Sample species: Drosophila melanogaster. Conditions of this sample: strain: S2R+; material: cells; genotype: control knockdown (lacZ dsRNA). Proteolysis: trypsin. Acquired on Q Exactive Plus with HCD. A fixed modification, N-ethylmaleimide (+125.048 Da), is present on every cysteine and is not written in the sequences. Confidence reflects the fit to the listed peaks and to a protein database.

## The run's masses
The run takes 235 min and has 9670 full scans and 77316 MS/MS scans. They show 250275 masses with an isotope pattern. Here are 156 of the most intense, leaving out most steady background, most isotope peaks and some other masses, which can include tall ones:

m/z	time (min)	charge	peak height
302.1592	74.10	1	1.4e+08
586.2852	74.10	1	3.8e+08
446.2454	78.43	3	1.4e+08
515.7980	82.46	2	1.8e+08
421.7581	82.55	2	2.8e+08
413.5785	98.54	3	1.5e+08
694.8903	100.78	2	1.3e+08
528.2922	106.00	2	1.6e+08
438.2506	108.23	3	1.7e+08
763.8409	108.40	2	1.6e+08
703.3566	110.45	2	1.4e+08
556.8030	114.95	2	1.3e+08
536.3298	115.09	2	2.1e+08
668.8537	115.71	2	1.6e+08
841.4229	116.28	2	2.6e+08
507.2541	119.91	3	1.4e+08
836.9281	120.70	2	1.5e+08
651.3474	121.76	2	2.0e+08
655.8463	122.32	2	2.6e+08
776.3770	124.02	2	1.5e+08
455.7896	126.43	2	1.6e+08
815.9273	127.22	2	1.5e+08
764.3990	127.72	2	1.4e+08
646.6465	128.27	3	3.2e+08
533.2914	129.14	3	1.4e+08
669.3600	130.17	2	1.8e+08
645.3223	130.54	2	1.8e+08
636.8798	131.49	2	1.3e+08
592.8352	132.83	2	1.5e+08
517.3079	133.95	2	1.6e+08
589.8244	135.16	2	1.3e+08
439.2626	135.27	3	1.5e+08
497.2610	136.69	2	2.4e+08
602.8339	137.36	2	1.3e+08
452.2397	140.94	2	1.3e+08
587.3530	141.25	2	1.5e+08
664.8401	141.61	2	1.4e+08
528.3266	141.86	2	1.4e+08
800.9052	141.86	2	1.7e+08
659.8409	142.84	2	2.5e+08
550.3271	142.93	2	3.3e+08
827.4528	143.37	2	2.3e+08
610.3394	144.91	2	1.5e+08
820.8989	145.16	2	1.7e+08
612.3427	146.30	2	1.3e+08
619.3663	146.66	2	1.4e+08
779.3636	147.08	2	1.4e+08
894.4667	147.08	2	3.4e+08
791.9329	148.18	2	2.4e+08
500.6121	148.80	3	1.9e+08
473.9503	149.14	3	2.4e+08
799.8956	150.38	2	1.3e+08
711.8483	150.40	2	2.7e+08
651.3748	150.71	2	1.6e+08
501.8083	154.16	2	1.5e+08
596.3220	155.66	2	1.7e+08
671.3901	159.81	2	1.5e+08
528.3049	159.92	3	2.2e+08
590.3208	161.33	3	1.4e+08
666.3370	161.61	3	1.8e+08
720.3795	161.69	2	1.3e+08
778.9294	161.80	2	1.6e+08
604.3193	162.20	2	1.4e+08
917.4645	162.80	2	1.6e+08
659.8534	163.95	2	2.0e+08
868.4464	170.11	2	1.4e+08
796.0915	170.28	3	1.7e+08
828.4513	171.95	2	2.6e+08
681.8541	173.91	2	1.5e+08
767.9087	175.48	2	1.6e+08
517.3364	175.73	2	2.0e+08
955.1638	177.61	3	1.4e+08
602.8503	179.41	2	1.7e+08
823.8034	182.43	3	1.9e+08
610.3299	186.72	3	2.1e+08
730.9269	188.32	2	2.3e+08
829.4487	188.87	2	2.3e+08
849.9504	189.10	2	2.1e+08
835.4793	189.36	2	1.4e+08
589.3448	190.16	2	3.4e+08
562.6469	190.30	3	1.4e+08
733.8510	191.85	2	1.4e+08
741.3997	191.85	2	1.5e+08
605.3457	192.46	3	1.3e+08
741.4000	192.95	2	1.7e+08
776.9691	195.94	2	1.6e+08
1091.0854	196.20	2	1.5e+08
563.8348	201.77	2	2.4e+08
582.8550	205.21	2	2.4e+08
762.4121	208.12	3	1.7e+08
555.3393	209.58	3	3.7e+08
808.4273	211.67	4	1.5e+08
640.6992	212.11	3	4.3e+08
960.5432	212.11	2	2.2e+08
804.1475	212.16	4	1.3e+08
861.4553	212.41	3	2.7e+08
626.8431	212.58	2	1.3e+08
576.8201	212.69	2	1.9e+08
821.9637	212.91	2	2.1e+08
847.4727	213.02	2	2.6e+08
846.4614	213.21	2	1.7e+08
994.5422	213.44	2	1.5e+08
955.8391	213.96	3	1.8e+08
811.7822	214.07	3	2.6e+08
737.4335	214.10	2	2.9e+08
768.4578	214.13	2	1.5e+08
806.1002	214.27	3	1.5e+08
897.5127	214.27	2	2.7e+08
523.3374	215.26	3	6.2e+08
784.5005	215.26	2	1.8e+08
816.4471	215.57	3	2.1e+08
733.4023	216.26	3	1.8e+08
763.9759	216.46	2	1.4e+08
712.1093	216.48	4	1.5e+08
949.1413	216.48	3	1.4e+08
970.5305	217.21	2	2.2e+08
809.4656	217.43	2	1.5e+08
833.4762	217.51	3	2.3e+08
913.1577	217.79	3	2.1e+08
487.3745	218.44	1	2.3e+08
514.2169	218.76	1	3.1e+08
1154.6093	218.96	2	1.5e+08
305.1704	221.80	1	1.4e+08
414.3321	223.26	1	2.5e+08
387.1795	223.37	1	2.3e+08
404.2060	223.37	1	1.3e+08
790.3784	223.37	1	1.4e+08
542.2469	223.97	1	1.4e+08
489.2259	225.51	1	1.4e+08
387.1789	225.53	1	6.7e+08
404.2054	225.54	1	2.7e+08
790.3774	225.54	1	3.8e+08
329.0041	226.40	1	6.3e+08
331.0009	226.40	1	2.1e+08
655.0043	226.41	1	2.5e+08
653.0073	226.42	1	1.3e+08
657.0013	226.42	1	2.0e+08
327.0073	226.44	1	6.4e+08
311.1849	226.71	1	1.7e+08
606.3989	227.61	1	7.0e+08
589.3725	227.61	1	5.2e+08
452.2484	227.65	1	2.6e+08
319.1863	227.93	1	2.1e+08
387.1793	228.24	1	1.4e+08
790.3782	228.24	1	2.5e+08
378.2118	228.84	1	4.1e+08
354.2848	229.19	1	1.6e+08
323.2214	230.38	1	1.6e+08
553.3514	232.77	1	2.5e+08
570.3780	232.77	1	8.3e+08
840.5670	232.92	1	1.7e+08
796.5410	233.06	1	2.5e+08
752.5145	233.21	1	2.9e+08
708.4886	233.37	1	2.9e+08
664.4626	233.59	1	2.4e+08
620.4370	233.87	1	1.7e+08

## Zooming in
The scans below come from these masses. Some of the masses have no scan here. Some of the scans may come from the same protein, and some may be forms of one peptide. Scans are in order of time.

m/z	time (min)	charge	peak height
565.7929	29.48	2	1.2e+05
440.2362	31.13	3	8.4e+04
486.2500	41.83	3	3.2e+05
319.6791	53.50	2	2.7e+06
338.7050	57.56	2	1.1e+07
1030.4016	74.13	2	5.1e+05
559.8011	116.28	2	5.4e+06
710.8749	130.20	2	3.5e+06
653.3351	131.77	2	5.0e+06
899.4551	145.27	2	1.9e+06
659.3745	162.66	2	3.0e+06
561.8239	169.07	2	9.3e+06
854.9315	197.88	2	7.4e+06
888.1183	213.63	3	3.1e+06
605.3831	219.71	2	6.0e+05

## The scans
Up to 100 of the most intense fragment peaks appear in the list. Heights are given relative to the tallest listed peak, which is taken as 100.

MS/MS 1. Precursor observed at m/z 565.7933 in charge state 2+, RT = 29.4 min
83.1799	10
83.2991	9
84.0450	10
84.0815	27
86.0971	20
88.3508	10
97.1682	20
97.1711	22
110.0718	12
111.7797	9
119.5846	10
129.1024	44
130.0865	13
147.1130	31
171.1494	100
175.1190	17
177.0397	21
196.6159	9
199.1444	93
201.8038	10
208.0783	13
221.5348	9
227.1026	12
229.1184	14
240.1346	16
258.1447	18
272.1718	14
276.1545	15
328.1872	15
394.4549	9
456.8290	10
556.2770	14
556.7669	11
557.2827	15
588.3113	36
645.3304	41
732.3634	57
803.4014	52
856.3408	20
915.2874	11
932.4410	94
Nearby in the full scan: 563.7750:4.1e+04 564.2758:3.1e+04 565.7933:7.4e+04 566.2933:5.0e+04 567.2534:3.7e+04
Putative peptide: VVEASGPTNTR, probability 99%
Source protein: Ribonuclease 3 (drosha, Q7KNF1)
Fragment ions:
m/z 84.0450: imm(E-H2O)
m/z 171.1494: a2
m/z 175.1190: y1
m/z 199.1444: b2
m/z 229.1184: internal VE
m/z 328.1872: b3
m/z 557.2827: parent-NH3^2
m/z 588.3113: y5
m/z 645.3304: y6
m/z 732.3634: y7
m/z 803.4014: y8
m/z 932.4410: y9

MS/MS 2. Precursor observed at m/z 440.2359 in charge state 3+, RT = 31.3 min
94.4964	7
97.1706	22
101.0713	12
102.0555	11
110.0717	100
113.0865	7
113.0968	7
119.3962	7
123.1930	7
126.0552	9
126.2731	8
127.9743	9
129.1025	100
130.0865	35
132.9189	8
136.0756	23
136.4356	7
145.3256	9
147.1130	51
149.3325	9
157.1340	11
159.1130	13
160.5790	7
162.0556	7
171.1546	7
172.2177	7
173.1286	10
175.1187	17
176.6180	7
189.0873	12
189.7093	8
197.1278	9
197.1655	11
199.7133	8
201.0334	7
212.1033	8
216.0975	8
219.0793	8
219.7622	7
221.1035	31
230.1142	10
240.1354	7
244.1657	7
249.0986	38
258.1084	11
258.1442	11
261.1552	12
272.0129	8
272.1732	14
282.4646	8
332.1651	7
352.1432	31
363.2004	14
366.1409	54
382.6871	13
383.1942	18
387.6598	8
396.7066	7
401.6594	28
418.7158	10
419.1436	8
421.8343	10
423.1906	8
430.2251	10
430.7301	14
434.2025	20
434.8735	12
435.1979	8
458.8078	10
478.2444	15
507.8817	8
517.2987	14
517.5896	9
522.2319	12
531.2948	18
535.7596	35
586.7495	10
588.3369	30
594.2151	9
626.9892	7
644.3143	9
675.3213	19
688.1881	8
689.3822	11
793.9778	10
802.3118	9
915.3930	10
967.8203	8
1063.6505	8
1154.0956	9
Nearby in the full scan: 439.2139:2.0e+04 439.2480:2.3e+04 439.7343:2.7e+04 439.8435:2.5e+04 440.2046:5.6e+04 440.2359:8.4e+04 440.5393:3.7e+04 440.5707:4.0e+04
Putative peptide: KIAM[Oxidation]AIYNHNK, probability 60%; anything else, probability 40%
Source protein: Golgi pH regulator (GPHR, Q3ZAN1), if the peptide is right
Fragment ions:
m/z 110.0717: imm(H)
m/z 129.1025: y1-H2O
m/z 130.0865: y1-NH3
m/z 136.0756: imm(Y)
m/z 147.1130: y1
m/z 261.1552: y2
m/z 332.1651: internal IAM[Oxidation]
m/z 430.2251: y7^2
m/z 531.2948: b5
m/z 675.3213: y5

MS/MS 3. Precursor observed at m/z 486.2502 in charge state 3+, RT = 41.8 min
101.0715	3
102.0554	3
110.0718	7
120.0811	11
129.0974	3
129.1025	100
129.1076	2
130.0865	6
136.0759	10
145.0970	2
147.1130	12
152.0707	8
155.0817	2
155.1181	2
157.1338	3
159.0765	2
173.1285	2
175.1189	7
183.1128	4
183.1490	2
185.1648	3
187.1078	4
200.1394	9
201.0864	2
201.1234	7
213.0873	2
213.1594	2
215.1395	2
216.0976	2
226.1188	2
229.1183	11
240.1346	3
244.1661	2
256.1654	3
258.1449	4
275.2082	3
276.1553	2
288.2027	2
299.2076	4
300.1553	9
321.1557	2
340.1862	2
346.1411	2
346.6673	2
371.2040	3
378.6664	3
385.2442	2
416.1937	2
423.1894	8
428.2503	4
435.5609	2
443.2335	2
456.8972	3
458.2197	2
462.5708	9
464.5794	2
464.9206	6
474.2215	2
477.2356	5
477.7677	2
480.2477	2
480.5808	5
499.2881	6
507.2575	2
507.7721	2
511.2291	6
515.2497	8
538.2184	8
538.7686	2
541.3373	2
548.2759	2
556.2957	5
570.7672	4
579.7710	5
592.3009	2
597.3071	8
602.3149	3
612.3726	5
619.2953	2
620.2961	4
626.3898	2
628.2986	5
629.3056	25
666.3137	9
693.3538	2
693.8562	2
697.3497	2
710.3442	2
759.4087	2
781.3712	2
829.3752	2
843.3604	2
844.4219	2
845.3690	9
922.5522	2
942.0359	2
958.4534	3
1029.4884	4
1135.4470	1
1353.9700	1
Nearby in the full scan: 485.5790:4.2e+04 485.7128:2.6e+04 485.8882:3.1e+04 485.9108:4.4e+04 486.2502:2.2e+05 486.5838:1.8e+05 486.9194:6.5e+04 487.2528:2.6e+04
Putative peptide: no reliable match

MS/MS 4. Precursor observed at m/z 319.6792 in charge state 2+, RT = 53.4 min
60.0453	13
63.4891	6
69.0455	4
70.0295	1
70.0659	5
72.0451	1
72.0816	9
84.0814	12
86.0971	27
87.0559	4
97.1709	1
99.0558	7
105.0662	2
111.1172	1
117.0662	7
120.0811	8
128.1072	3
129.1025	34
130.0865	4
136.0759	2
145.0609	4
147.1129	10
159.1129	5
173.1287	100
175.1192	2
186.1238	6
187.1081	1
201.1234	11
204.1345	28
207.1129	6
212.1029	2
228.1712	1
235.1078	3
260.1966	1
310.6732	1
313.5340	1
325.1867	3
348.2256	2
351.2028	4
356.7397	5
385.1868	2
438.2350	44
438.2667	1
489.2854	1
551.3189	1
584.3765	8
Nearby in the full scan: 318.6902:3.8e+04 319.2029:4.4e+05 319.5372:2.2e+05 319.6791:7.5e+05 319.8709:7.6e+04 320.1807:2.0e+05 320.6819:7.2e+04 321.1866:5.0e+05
Putative peptide: unknown

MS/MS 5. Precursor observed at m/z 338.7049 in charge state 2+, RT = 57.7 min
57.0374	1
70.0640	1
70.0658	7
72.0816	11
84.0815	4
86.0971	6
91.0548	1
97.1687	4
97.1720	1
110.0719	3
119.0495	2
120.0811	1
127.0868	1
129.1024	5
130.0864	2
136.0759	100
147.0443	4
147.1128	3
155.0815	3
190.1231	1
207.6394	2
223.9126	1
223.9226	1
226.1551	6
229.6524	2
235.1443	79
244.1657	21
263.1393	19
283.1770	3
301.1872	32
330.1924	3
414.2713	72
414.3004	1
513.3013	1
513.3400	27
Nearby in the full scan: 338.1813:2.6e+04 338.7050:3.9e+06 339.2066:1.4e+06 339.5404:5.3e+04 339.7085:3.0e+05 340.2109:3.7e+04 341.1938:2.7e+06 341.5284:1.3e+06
Putative peptide: unknown

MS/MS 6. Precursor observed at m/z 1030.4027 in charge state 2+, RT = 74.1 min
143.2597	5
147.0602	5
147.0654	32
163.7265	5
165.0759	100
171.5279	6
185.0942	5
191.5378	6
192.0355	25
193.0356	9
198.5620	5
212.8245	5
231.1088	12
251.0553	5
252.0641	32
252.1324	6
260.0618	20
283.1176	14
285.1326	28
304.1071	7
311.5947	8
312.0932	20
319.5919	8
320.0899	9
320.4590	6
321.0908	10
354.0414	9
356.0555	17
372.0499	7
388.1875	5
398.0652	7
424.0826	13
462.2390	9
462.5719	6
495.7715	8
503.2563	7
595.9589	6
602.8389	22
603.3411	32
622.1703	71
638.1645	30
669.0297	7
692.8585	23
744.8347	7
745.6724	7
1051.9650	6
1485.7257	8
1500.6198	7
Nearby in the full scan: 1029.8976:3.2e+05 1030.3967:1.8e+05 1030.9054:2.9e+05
Putative peptide: no peptide assigned

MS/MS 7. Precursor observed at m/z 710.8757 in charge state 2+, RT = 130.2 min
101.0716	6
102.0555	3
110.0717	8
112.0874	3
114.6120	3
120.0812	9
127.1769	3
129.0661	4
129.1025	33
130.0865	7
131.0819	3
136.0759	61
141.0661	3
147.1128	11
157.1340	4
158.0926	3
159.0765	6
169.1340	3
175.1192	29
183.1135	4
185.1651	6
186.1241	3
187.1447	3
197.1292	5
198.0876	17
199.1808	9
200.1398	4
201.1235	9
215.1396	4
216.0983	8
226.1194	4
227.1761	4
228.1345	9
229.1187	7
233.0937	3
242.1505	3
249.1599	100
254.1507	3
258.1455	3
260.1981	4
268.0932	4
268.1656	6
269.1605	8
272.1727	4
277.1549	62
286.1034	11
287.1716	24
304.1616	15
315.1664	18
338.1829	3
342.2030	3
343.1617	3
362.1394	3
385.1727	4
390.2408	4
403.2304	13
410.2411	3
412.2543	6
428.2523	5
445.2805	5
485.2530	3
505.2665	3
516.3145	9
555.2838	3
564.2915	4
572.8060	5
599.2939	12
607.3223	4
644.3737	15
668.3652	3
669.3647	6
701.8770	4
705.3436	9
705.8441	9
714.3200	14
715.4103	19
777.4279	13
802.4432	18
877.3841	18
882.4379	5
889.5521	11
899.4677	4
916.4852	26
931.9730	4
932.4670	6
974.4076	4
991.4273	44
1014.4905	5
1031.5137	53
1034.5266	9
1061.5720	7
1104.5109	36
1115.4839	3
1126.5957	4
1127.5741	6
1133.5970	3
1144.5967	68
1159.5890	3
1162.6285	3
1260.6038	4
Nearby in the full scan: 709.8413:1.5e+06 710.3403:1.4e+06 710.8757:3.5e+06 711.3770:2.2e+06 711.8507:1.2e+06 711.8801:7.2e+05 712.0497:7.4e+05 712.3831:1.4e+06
Putative peptide: YLLDNSAQLVER, probability 99%
Source protein: Ribonuclease 3 (drosha, Q7KNF1)
Fragment ions:
m/z 101.0716: imm(Q)
m/z 102.0555: imm(E)
m/z 112.0874: imm(R-NH3)
m/z 131.0819: internal SA-CO
m/z 136.0759: imm(Y)
m/z 141.0661: internal SA-H2O
m/z 158.0926: y1-NH3
m/z 159.0765: internal SA
m/z 175.1192: y1
m/z 199.1808: internal LL-CO
m/z 201.1235: internal LD-CO
m/z 227.1761: internal LL
m/z 229.1187: internal LD
m/z 242.1505: internal QL
m/z 249.1599: a2
m/z 277.1549: b2
m/z 304.1616: y2
m/z 342.2030: internal LLD
m/z 343.1617: internal LDN
m/z 390.2408: b3
m/z 403.2304: y3
m/z 412.2543: internal AQLV
m/z 505.2665: b4
m/z 516.3145: y4
m/z 564.2915: y10-NH3^2
m/z 572.8060: y10^2
m/z 644.3737: y5
m/z 701.8770: parent-H2O^2
m/z 715.4103: y6
m/z 802.4432: y7
m/z 899.4677: y8-NH3
m/z 916.4852: y8
m/z 1014.4905: y9-NH3
m/z 1031.5137: y9
m/z 1126.5957: y10-H2O
m/z 1127.5741: y10-NH3
m/z 1144.5967: y10

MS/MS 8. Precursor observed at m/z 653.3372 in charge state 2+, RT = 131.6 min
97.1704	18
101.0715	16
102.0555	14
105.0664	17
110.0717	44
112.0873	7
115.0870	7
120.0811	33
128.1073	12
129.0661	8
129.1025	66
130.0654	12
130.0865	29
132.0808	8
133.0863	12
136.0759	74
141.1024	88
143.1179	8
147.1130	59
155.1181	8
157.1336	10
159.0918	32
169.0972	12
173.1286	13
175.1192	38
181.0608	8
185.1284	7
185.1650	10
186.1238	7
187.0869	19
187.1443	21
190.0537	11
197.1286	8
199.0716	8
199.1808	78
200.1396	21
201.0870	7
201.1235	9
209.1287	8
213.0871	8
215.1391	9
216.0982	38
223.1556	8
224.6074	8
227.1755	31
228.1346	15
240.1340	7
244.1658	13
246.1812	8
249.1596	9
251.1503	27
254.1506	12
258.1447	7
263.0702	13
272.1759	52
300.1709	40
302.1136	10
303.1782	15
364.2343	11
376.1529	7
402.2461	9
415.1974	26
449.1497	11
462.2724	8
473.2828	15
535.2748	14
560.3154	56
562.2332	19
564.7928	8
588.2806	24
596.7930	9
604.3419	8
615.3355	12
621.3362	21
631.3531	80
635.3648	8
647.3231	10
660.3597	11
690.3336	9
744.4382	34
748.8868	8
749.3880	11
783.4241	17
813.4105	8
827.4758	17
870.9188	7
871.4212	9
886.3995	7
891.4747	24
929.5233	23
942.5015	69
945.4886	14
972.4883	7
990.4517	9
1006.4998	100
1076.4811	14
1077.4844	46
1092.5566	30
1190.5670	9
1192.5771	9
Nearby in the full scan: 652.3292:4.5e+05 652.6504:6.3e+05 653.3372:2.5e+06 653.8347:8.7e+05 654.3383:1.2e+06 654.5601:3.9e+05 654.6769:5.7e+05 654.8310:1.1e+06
Putative peptide: IWDM[Oxidation]LASAVQR, probability 99%
Source protein: Golgi pH regulator (GPHR, Q3ZAN1)
Fragment ions:
m/z 101.0715: imm(Q)
m/z 112.0873: imm(R-NH3)
m/z 159.0918: imm(W)
m/z 175.1192: y1
m/z 240.1340: internal SAV-H2O
m/z 258.1447: internal SAV
m/z 272.1759: a2
m/z 300.1709: b2
m/z 303.1782: y2
m/z 376.1529: internal DM[Oxidation]L
m/z 402.2461: y3
m/z 415.1974: b3
m/z 449.1497: internal WDM[Oxidation]
m/z 473.2828: y4
m/z 560.3154: y5
m/z 562.2332: b4
m/z 564.7928: y10-CH4SO^2
m/z 588.2806: y10-NH3^2
m/z 596.7930: y10^2
m/z 621.3362: parent-CH4SO^2
m/z 631.3531: y6
m/z 744.4382: y7
m/z 827.4758: y8-CH4SO
m/z 891.4747: y8
m/z 942.5015: y9-CH4SO
m/z 1006.4998: y9
m/z 1192.5771: y10

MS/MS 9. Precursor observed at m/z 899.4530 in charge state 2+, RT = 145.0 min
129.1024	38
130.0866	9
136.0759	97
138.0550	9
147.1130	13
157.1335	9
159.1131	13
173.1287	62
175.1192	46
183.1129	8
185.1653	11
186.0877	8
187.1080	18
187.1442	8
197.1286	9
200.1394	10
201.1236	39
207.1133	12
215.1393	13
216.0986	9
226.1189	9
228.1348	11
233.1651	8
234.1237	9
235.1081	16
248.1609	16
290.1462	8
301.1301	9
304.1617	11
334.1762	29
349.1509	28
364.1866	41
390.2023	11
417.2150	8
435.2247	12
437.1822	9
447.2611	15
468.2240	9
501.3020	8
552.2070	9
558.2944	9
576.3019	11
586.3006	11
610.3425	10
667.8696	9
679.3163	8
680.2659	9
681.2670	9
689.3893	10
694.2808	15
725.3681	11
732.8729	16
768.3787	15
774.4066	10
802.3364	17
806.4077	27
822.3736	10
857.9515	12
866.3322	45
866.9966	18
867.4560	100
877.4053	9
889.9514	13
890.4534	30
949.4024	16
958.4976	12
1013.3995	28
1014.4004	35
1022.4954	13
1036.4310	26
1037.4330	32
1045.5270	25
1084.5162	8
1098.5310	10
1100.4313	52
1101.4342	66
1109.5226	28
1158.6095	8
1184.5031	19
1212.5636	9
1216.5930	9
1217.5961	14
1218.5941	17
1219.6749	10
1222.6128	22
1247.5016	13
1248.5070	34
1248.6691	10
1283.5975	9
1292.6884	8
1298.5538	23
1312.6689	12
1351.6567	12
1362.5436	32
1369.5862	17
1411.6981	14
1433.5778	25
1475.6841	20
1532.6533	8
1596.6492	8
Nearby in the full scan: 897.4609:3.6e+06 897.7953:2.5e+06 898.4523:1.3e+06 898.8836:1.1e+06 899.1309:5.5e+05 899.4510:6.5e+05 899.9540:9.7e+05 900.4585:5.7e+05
Putative peptide: SVFLELSSLKNM[Oxidation]EER, probability 99%
Source protein: Golgi pH regulator (GPHR, Q3ZAN1)
Fragment ions:
m/z 159.1131: a2
m/z 175.1192: y1
m/z 187.1080: b2
m/z 304.1617: y2
m/z 334.1762: b3
m/z 447.2611: b4
m/z 558.2944: b5-H2O
m/z 576.3019: b5
m/z 689.3893: b6
m/z 694.2808: y5
m/z 732.8729: y12^2
m/z 774.4066: y13-CH4SO^2
m/z 806.4077: y13^2
m/z 822.3736: y6
m/z 867.4560: parent-CH4SO^2
m/z 890.4534: parent-H2O^2
m/z 958.4976: y8-CH4SO
m/z 1022.4954: y8
m/z 1045.5270: y9-CH4SO
m/z 1109.5226: y9
m/z 1158.6095: y10-CH4SO
m/z 1222.6128: y10
m/z 1351.6567: y11

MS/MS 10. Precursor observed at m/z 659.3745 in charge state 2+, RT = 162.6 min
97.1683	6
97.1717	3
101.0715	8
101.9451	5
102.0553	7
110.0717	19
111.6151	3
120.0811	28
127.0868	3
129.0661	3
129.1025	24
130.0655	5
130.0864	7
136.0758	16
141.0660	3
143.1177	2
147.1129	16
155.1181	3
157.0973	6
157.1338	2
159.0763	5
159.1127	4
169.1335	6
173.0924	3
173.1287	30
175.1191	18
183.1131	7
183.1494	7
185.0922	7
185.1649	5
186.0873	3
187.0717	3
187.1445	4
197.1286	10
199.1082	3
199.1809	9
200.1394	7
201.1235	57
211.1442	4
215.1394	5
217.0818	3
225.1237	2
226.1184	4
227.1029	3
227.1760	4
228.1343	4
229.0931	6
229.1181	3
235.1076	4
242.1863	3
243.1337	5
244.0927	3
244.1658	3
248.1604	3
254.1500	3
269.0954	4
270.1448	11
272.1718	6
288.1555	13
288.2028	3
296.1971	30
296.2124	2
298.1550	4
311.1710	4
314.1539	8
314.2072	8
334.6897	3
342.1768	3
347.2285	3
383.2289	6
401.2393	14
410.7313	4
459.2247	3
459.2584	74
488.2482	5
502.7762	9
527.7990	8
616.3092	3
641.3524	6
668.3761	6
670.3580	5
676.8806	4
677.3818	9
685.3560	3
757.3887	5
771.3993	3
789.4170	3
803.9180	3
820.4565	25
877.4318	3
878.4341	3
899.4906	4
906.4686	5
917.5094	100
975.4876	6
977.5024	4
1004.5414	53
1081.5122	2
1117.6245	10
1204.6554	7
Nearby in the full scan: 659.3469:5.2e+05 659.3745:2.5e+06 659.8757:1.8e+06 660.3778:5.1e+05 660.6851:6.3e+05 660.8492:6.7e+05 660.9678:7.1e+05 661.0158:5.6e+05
Putative peptide: ISISPPTNFLTK, probability 99%
Source protein: Ribonuclease 3 (drosha, Q7KNF1)
Fragment ions:
m/z 120.0811: imm(F)
m/z 129.1025: y1-H2O
m/z 130.0864: y1-NH3
m/z 147.1129: y1
m/z 157.0973: internal SP-CO
m/z 173.1287: a2
m/z 183.1131: b2-H2O
m/z 185.0922: internal SP
m/z 187.1445: internal LT-CO
m/z 197.1286: internal LT-H2O
m/z 199.1082: internal PT
m/z 201.1235: b2
m/z 215.1394: internal LT
m/z 248.1604: y2
m/z 270.1448: internal SIS-H2O
m/z 288.1555: internal SIS
m/z 296.1971: b3-H2O
m/z 314.2072: b3
m/z 383.2289: b4-H2O
m/z 401.2393: b4
m/z 410.7313: y7^2
m/z 459.2584: y8^2
m/z 502.7762: y9^2
m/z 670.3580: internal PPTNFL
m/z 820.4565: y7
m/z 899.4906: y8-H2O
m/z 917.5094: y8
m/z 1004.5414: y9
m/z 1117.6245: y10
m/z 1204.6554: y11

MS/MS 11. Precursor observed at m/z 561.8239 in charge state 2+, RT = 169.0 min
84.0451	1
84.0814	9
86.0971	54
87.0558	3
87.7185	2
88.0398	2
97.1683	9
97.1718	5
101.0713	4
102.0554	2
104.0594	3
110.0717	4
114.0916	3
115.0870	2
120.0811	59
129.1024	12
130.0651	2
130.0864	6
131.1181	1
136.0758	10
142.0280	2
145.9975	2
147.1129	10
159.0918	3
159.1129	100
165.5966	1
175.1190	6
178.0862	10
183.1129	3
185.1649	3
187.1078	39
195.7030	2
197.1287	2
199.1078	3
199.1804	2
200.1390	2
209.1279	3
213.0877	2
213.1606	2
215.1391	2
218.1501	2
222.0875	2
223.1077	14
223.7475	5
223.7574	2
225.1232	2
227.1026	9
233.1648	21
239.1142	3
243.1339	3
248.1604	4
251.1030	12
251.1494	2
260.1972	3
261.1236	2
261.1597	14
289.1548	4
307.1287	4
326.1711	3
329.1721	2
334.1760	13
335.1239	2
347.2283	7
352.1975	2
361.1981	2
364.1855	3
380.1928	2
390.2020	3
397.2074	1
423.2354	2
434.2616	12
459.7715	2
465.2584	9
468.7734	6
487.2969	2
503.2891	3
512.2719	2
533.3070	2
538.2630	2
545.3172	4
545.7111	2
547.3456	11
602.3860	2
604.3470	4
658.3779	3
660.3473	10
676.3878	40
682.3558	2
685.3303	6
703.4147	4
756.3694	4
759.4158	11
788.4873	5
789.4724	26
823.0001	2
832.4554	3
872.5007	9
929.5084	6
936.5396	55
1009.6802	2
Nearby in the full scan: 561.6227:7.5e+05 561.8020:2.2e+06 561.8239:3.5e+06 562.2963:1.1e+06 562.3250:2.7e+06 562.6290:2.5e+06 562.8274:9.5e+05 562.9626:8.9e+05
Compared with scan 9, this peptide measures about 675.26 Da lighter. Recurring here: scan 9's b2 and b3. Moved by the same mass: scan 9's y6 to 147.1129 (y1 here), y8 to 347.2283 (y3 here), y9 to 434.2616 (y4 here), y10 to 547.3456 (y5 here), y11 to 676.3878 (y6 here).
Putative peptide: SVFLELSSLK, probability 99%
Source protein: Golgi pH regulator (GPHR, Q3ZAN1)
Fragment ions:
m/z 84.0451: imm(E-H2O)
m/z 84.0814: imm(K-NH3)
m/z 86.0971: imm(L/I)
m/z 102.0554: imm(E)
m/z 120.0811: imm(F)
m/z 129.1024: y1-H2O
m/z 130.0864: y1-NH3
m/z 147.1129: y1
m/z 159.1129: a2
m/z 187.1078: b2
m/z 215.1391: internal LE-CO
m/z 225.1232: internal LE-H2O
m/z 233.1648: internal FL-CO
m/z 243.1339: internal LE
m/z 260.1972: y2
m/z 261.1597: internal FL
m/z 334.1760: b3
m/z 347.2283: y3
m/z 390.2020: internal FLE
m/z 434.2616: y4
m/z 459.7715: y8-H2O^2
m/z 468.7734: y8^2
m/z 503.2891: internal FLEL
m/z 547.3456: y5
m/z 658.3779: y6-H2O
m/z 676.3878: y6
m/z 789.4724: y7
m/z 936.5396: y8
Apparently also in the isolation window: THIADFAPEVAWVTK (3+, m/z 562.29): b2 239.1142, y2 248.1604, b3 352.1975, b4 423.2354, y4 533.3070, b5 538.2630, y5 604.3470, b6 685.3303, y6 703.4147, b7 756.3694, y7 832.4554, y8 929.5084

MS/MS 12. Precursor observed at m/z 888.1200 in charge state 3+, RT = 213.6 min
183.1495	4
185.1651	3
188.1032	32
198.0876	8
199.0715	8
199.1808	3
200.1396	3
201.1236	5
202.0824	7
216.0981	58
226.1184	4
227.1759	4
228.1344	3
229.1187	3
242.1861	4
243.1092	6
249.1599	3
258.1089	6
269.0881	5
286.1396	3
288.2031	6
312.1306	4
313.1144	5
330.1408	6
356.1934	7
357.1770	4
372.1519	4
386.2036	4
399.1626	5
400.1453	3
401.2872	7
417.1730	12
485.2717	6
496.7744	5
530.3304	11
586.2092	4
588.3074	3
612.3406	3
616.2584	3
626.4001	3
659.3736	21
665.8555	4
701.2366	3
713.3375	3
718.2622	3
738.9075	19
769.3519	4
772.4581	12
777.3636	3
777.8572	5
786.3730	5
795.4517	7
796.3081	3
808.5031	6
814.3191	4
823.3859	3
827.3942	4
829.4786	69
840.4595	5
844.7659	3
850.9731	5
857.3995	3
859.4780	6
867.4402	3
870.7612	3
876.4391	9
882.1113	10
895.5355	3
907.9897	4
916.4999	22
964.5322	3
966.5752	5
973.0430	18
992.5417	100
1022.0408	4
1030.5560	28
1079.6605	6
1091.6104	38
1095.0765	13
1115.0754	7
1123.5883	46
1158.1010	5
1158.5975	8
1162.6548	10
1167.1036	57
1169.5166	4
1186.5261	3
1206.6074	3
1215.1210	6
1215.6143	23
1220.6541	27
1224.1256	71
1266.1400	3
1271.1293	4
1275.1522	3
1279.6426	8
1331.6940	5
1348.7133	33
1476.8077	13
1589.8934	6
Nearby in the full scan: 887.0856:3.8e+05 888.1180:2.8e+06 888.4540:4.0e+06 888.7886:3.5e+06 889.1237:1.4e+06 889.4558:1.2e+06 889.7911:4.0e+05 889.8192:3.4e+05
Putative peptide: NTNSGEDINQLKQEVYGLEELLR, probability 90%
Source protein: Golgi pH regulator (GPHR, Q3ZAN1)
Fragment ions:
m/z 188.1032: a2
m/z 198.0876: b2-H2O
m/z 199.0715: b2-NH3
m/z 199.1808: internal LL-CO
m/z 200.1396: internal IN-CO
m/z 201.1236: internal DI-CO
m/z 202.0824: internal NS
m/z 216.0981: b2
m/z 227.1759: internal LL
m/z 228.1344: internal IN
m/z 229.1187: internal DI
m/z 242.1861: internal LK
m/z 243.1092: internal NQ
m/z 258.1089: internal QE
m/z 288.2031: y2
m/z 312.1306: b3-H2O
m/z 313.1144: b3-NH3
m/z 330.1408: b3
m/z 356.1934: internal INQ
m/z 357.1770: internal QEV
m/z 386.2036: internal KQE
m/z 399.1626: b4-H2O
m/z 400.1453: b4-NH3
m/z 401.2872: y3
m/z 417.1730: b4
m/z 485.2717: internal KQEV
m/z 496.7744: y8^2
m/z 530.3304: y4
m/z 586.2092: b6-NH3
m/z 659.3736: y5
m/z 665.8555: y11-H2O^2
m/z 701.2366: b7-NH3
m/z 713.3375: b13-NH3^2
m/z 718.2622: b7
m/z 738.9075: y12^2
m/z 772.4581: y6
m/z 777.3636: b14-H2O^2
m/z 777.8572: b14-NH3^2
m/z 786.3730: b14^2
m/z 795.4517: y13^2
m/z 814.3191: b8-NH3
m/z 827.3942: b15-NH3^2
m/z 829.4786: y7
m/z 850.9731: y14-NH3^2
m/z 859.4780: y14^2
m/z 882.1113: parent-H2O^3
m/z 907.9897: y15-NH3^2
m/z 916.4999: y15^2
m/z 964.5322: y16-NH3^2
m/z 973.0430: y16^2
m/z 992.5417: y8
m/z 1022.0408: y17-NH3^2
m/z 1030.5560: y17^2
m/z 1091.6104: y9
m/z 1095.0765: y18^2
m/z 1115.0754: y19-NH3^2
m/z 1123.5883: y19^2
m/z 1158.1010: y20-H2O^2
m/z 1158.5975: y20-NH3^2
m/z 1167.1036: y20^2
m/z 1169.5166: b11-NH3
m/z 1186.5261: b11
m/z 1215.1210: y21-H2O^2
m/z 1215.6143: y21-NH3^2
m/z 1220.6541: y10
m/z 1224.1256: y21^2
m/z 1266.1400: y22-NH3^2
m/z 1331.6940: y11-NH3
m/z 1348.7133: y11
m/z 1476.8077: y12
m/z 1589.8934: y13

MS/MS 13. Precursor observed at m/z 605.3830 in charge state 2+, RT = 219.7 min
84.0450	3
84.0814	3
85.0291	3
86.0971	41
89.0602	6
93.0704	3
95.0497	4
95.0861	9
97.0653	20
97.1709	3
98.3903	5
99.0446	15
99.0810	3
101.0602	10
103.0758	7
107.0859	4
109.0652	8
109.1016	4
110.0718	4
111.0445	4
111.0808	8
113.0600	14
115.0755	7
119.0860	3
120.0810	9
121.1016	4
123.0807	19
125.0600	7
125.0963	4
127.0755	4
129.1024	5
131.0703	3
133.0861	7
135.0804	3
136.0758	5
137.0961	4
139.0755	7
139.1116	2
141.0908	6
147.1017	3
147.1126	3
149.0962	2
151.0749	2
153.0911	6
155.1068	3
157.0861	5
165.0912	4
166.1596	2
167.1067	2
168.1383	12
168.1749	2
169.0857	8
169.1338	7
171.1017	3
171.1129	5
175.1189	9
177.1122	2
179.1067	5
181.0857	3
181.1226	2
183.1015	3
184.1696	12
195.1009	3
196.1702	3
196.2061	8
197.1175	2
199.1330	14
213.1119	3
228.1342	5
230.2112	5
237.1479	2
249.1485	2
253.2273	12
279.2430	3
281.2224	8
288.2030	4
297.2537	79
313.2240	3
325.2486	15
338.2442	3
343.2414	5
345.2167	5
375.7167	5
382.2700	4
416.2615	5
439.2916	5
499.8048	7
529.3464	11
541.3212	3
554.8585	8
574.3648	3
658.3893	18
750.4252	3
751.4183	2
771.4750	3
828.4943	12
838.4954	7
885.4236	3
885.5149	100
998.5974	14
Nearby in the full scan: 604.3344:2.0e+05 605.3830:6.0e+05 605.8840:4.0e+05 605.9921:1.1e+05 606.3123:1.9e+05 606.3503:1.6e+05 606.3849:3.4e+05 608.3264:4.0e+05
Putative peptide: unknown

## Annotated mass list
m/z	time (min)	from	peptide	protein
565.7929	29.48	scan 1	VVEASGPTNTR	drosha
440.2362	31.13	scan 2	KIAM[Oxidation]AIYNHNK (uncertain)	GPHR, if the peptide is right
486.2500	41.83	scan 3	unassigned	-
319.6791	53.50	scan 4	unassigned	-
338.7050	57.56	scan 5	unassigned	-
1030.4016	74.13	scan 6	unassigned	-
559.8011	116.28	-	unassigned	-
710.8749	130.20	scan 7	YLLDNSAQLVER	drosha
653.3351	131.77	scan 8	IWDM[Oxidation]LASAVQR	GPHR
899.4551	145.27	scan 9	SVFLELSSLKNM[Oxidation]EER	GPHR
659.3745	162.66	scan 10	ISISPPTNFLTK	drosha
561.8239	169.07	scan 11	SVFLELSSLK	GPHR
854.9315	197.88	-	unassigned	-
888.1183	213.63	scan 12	NTNSGEDINQLKQEVYGLEELLR	GPHR
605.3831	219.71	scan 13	unassigned	-

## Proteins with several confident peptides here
- Scans 1, 7 and 10: 3 peptides of Ribonuclease 3 (drosha, Q7KNF1). These scans cover residues 435-446, 565-576 and 1152-1162 of its 1327 residues.
- Scans 8, 9, 11 and 12: 4 peptides of Golgi pH regulator (GPHR, Q3ZAN1). These scans cover residues 225-273 of its 455 residues. Scan 2 may belong here too.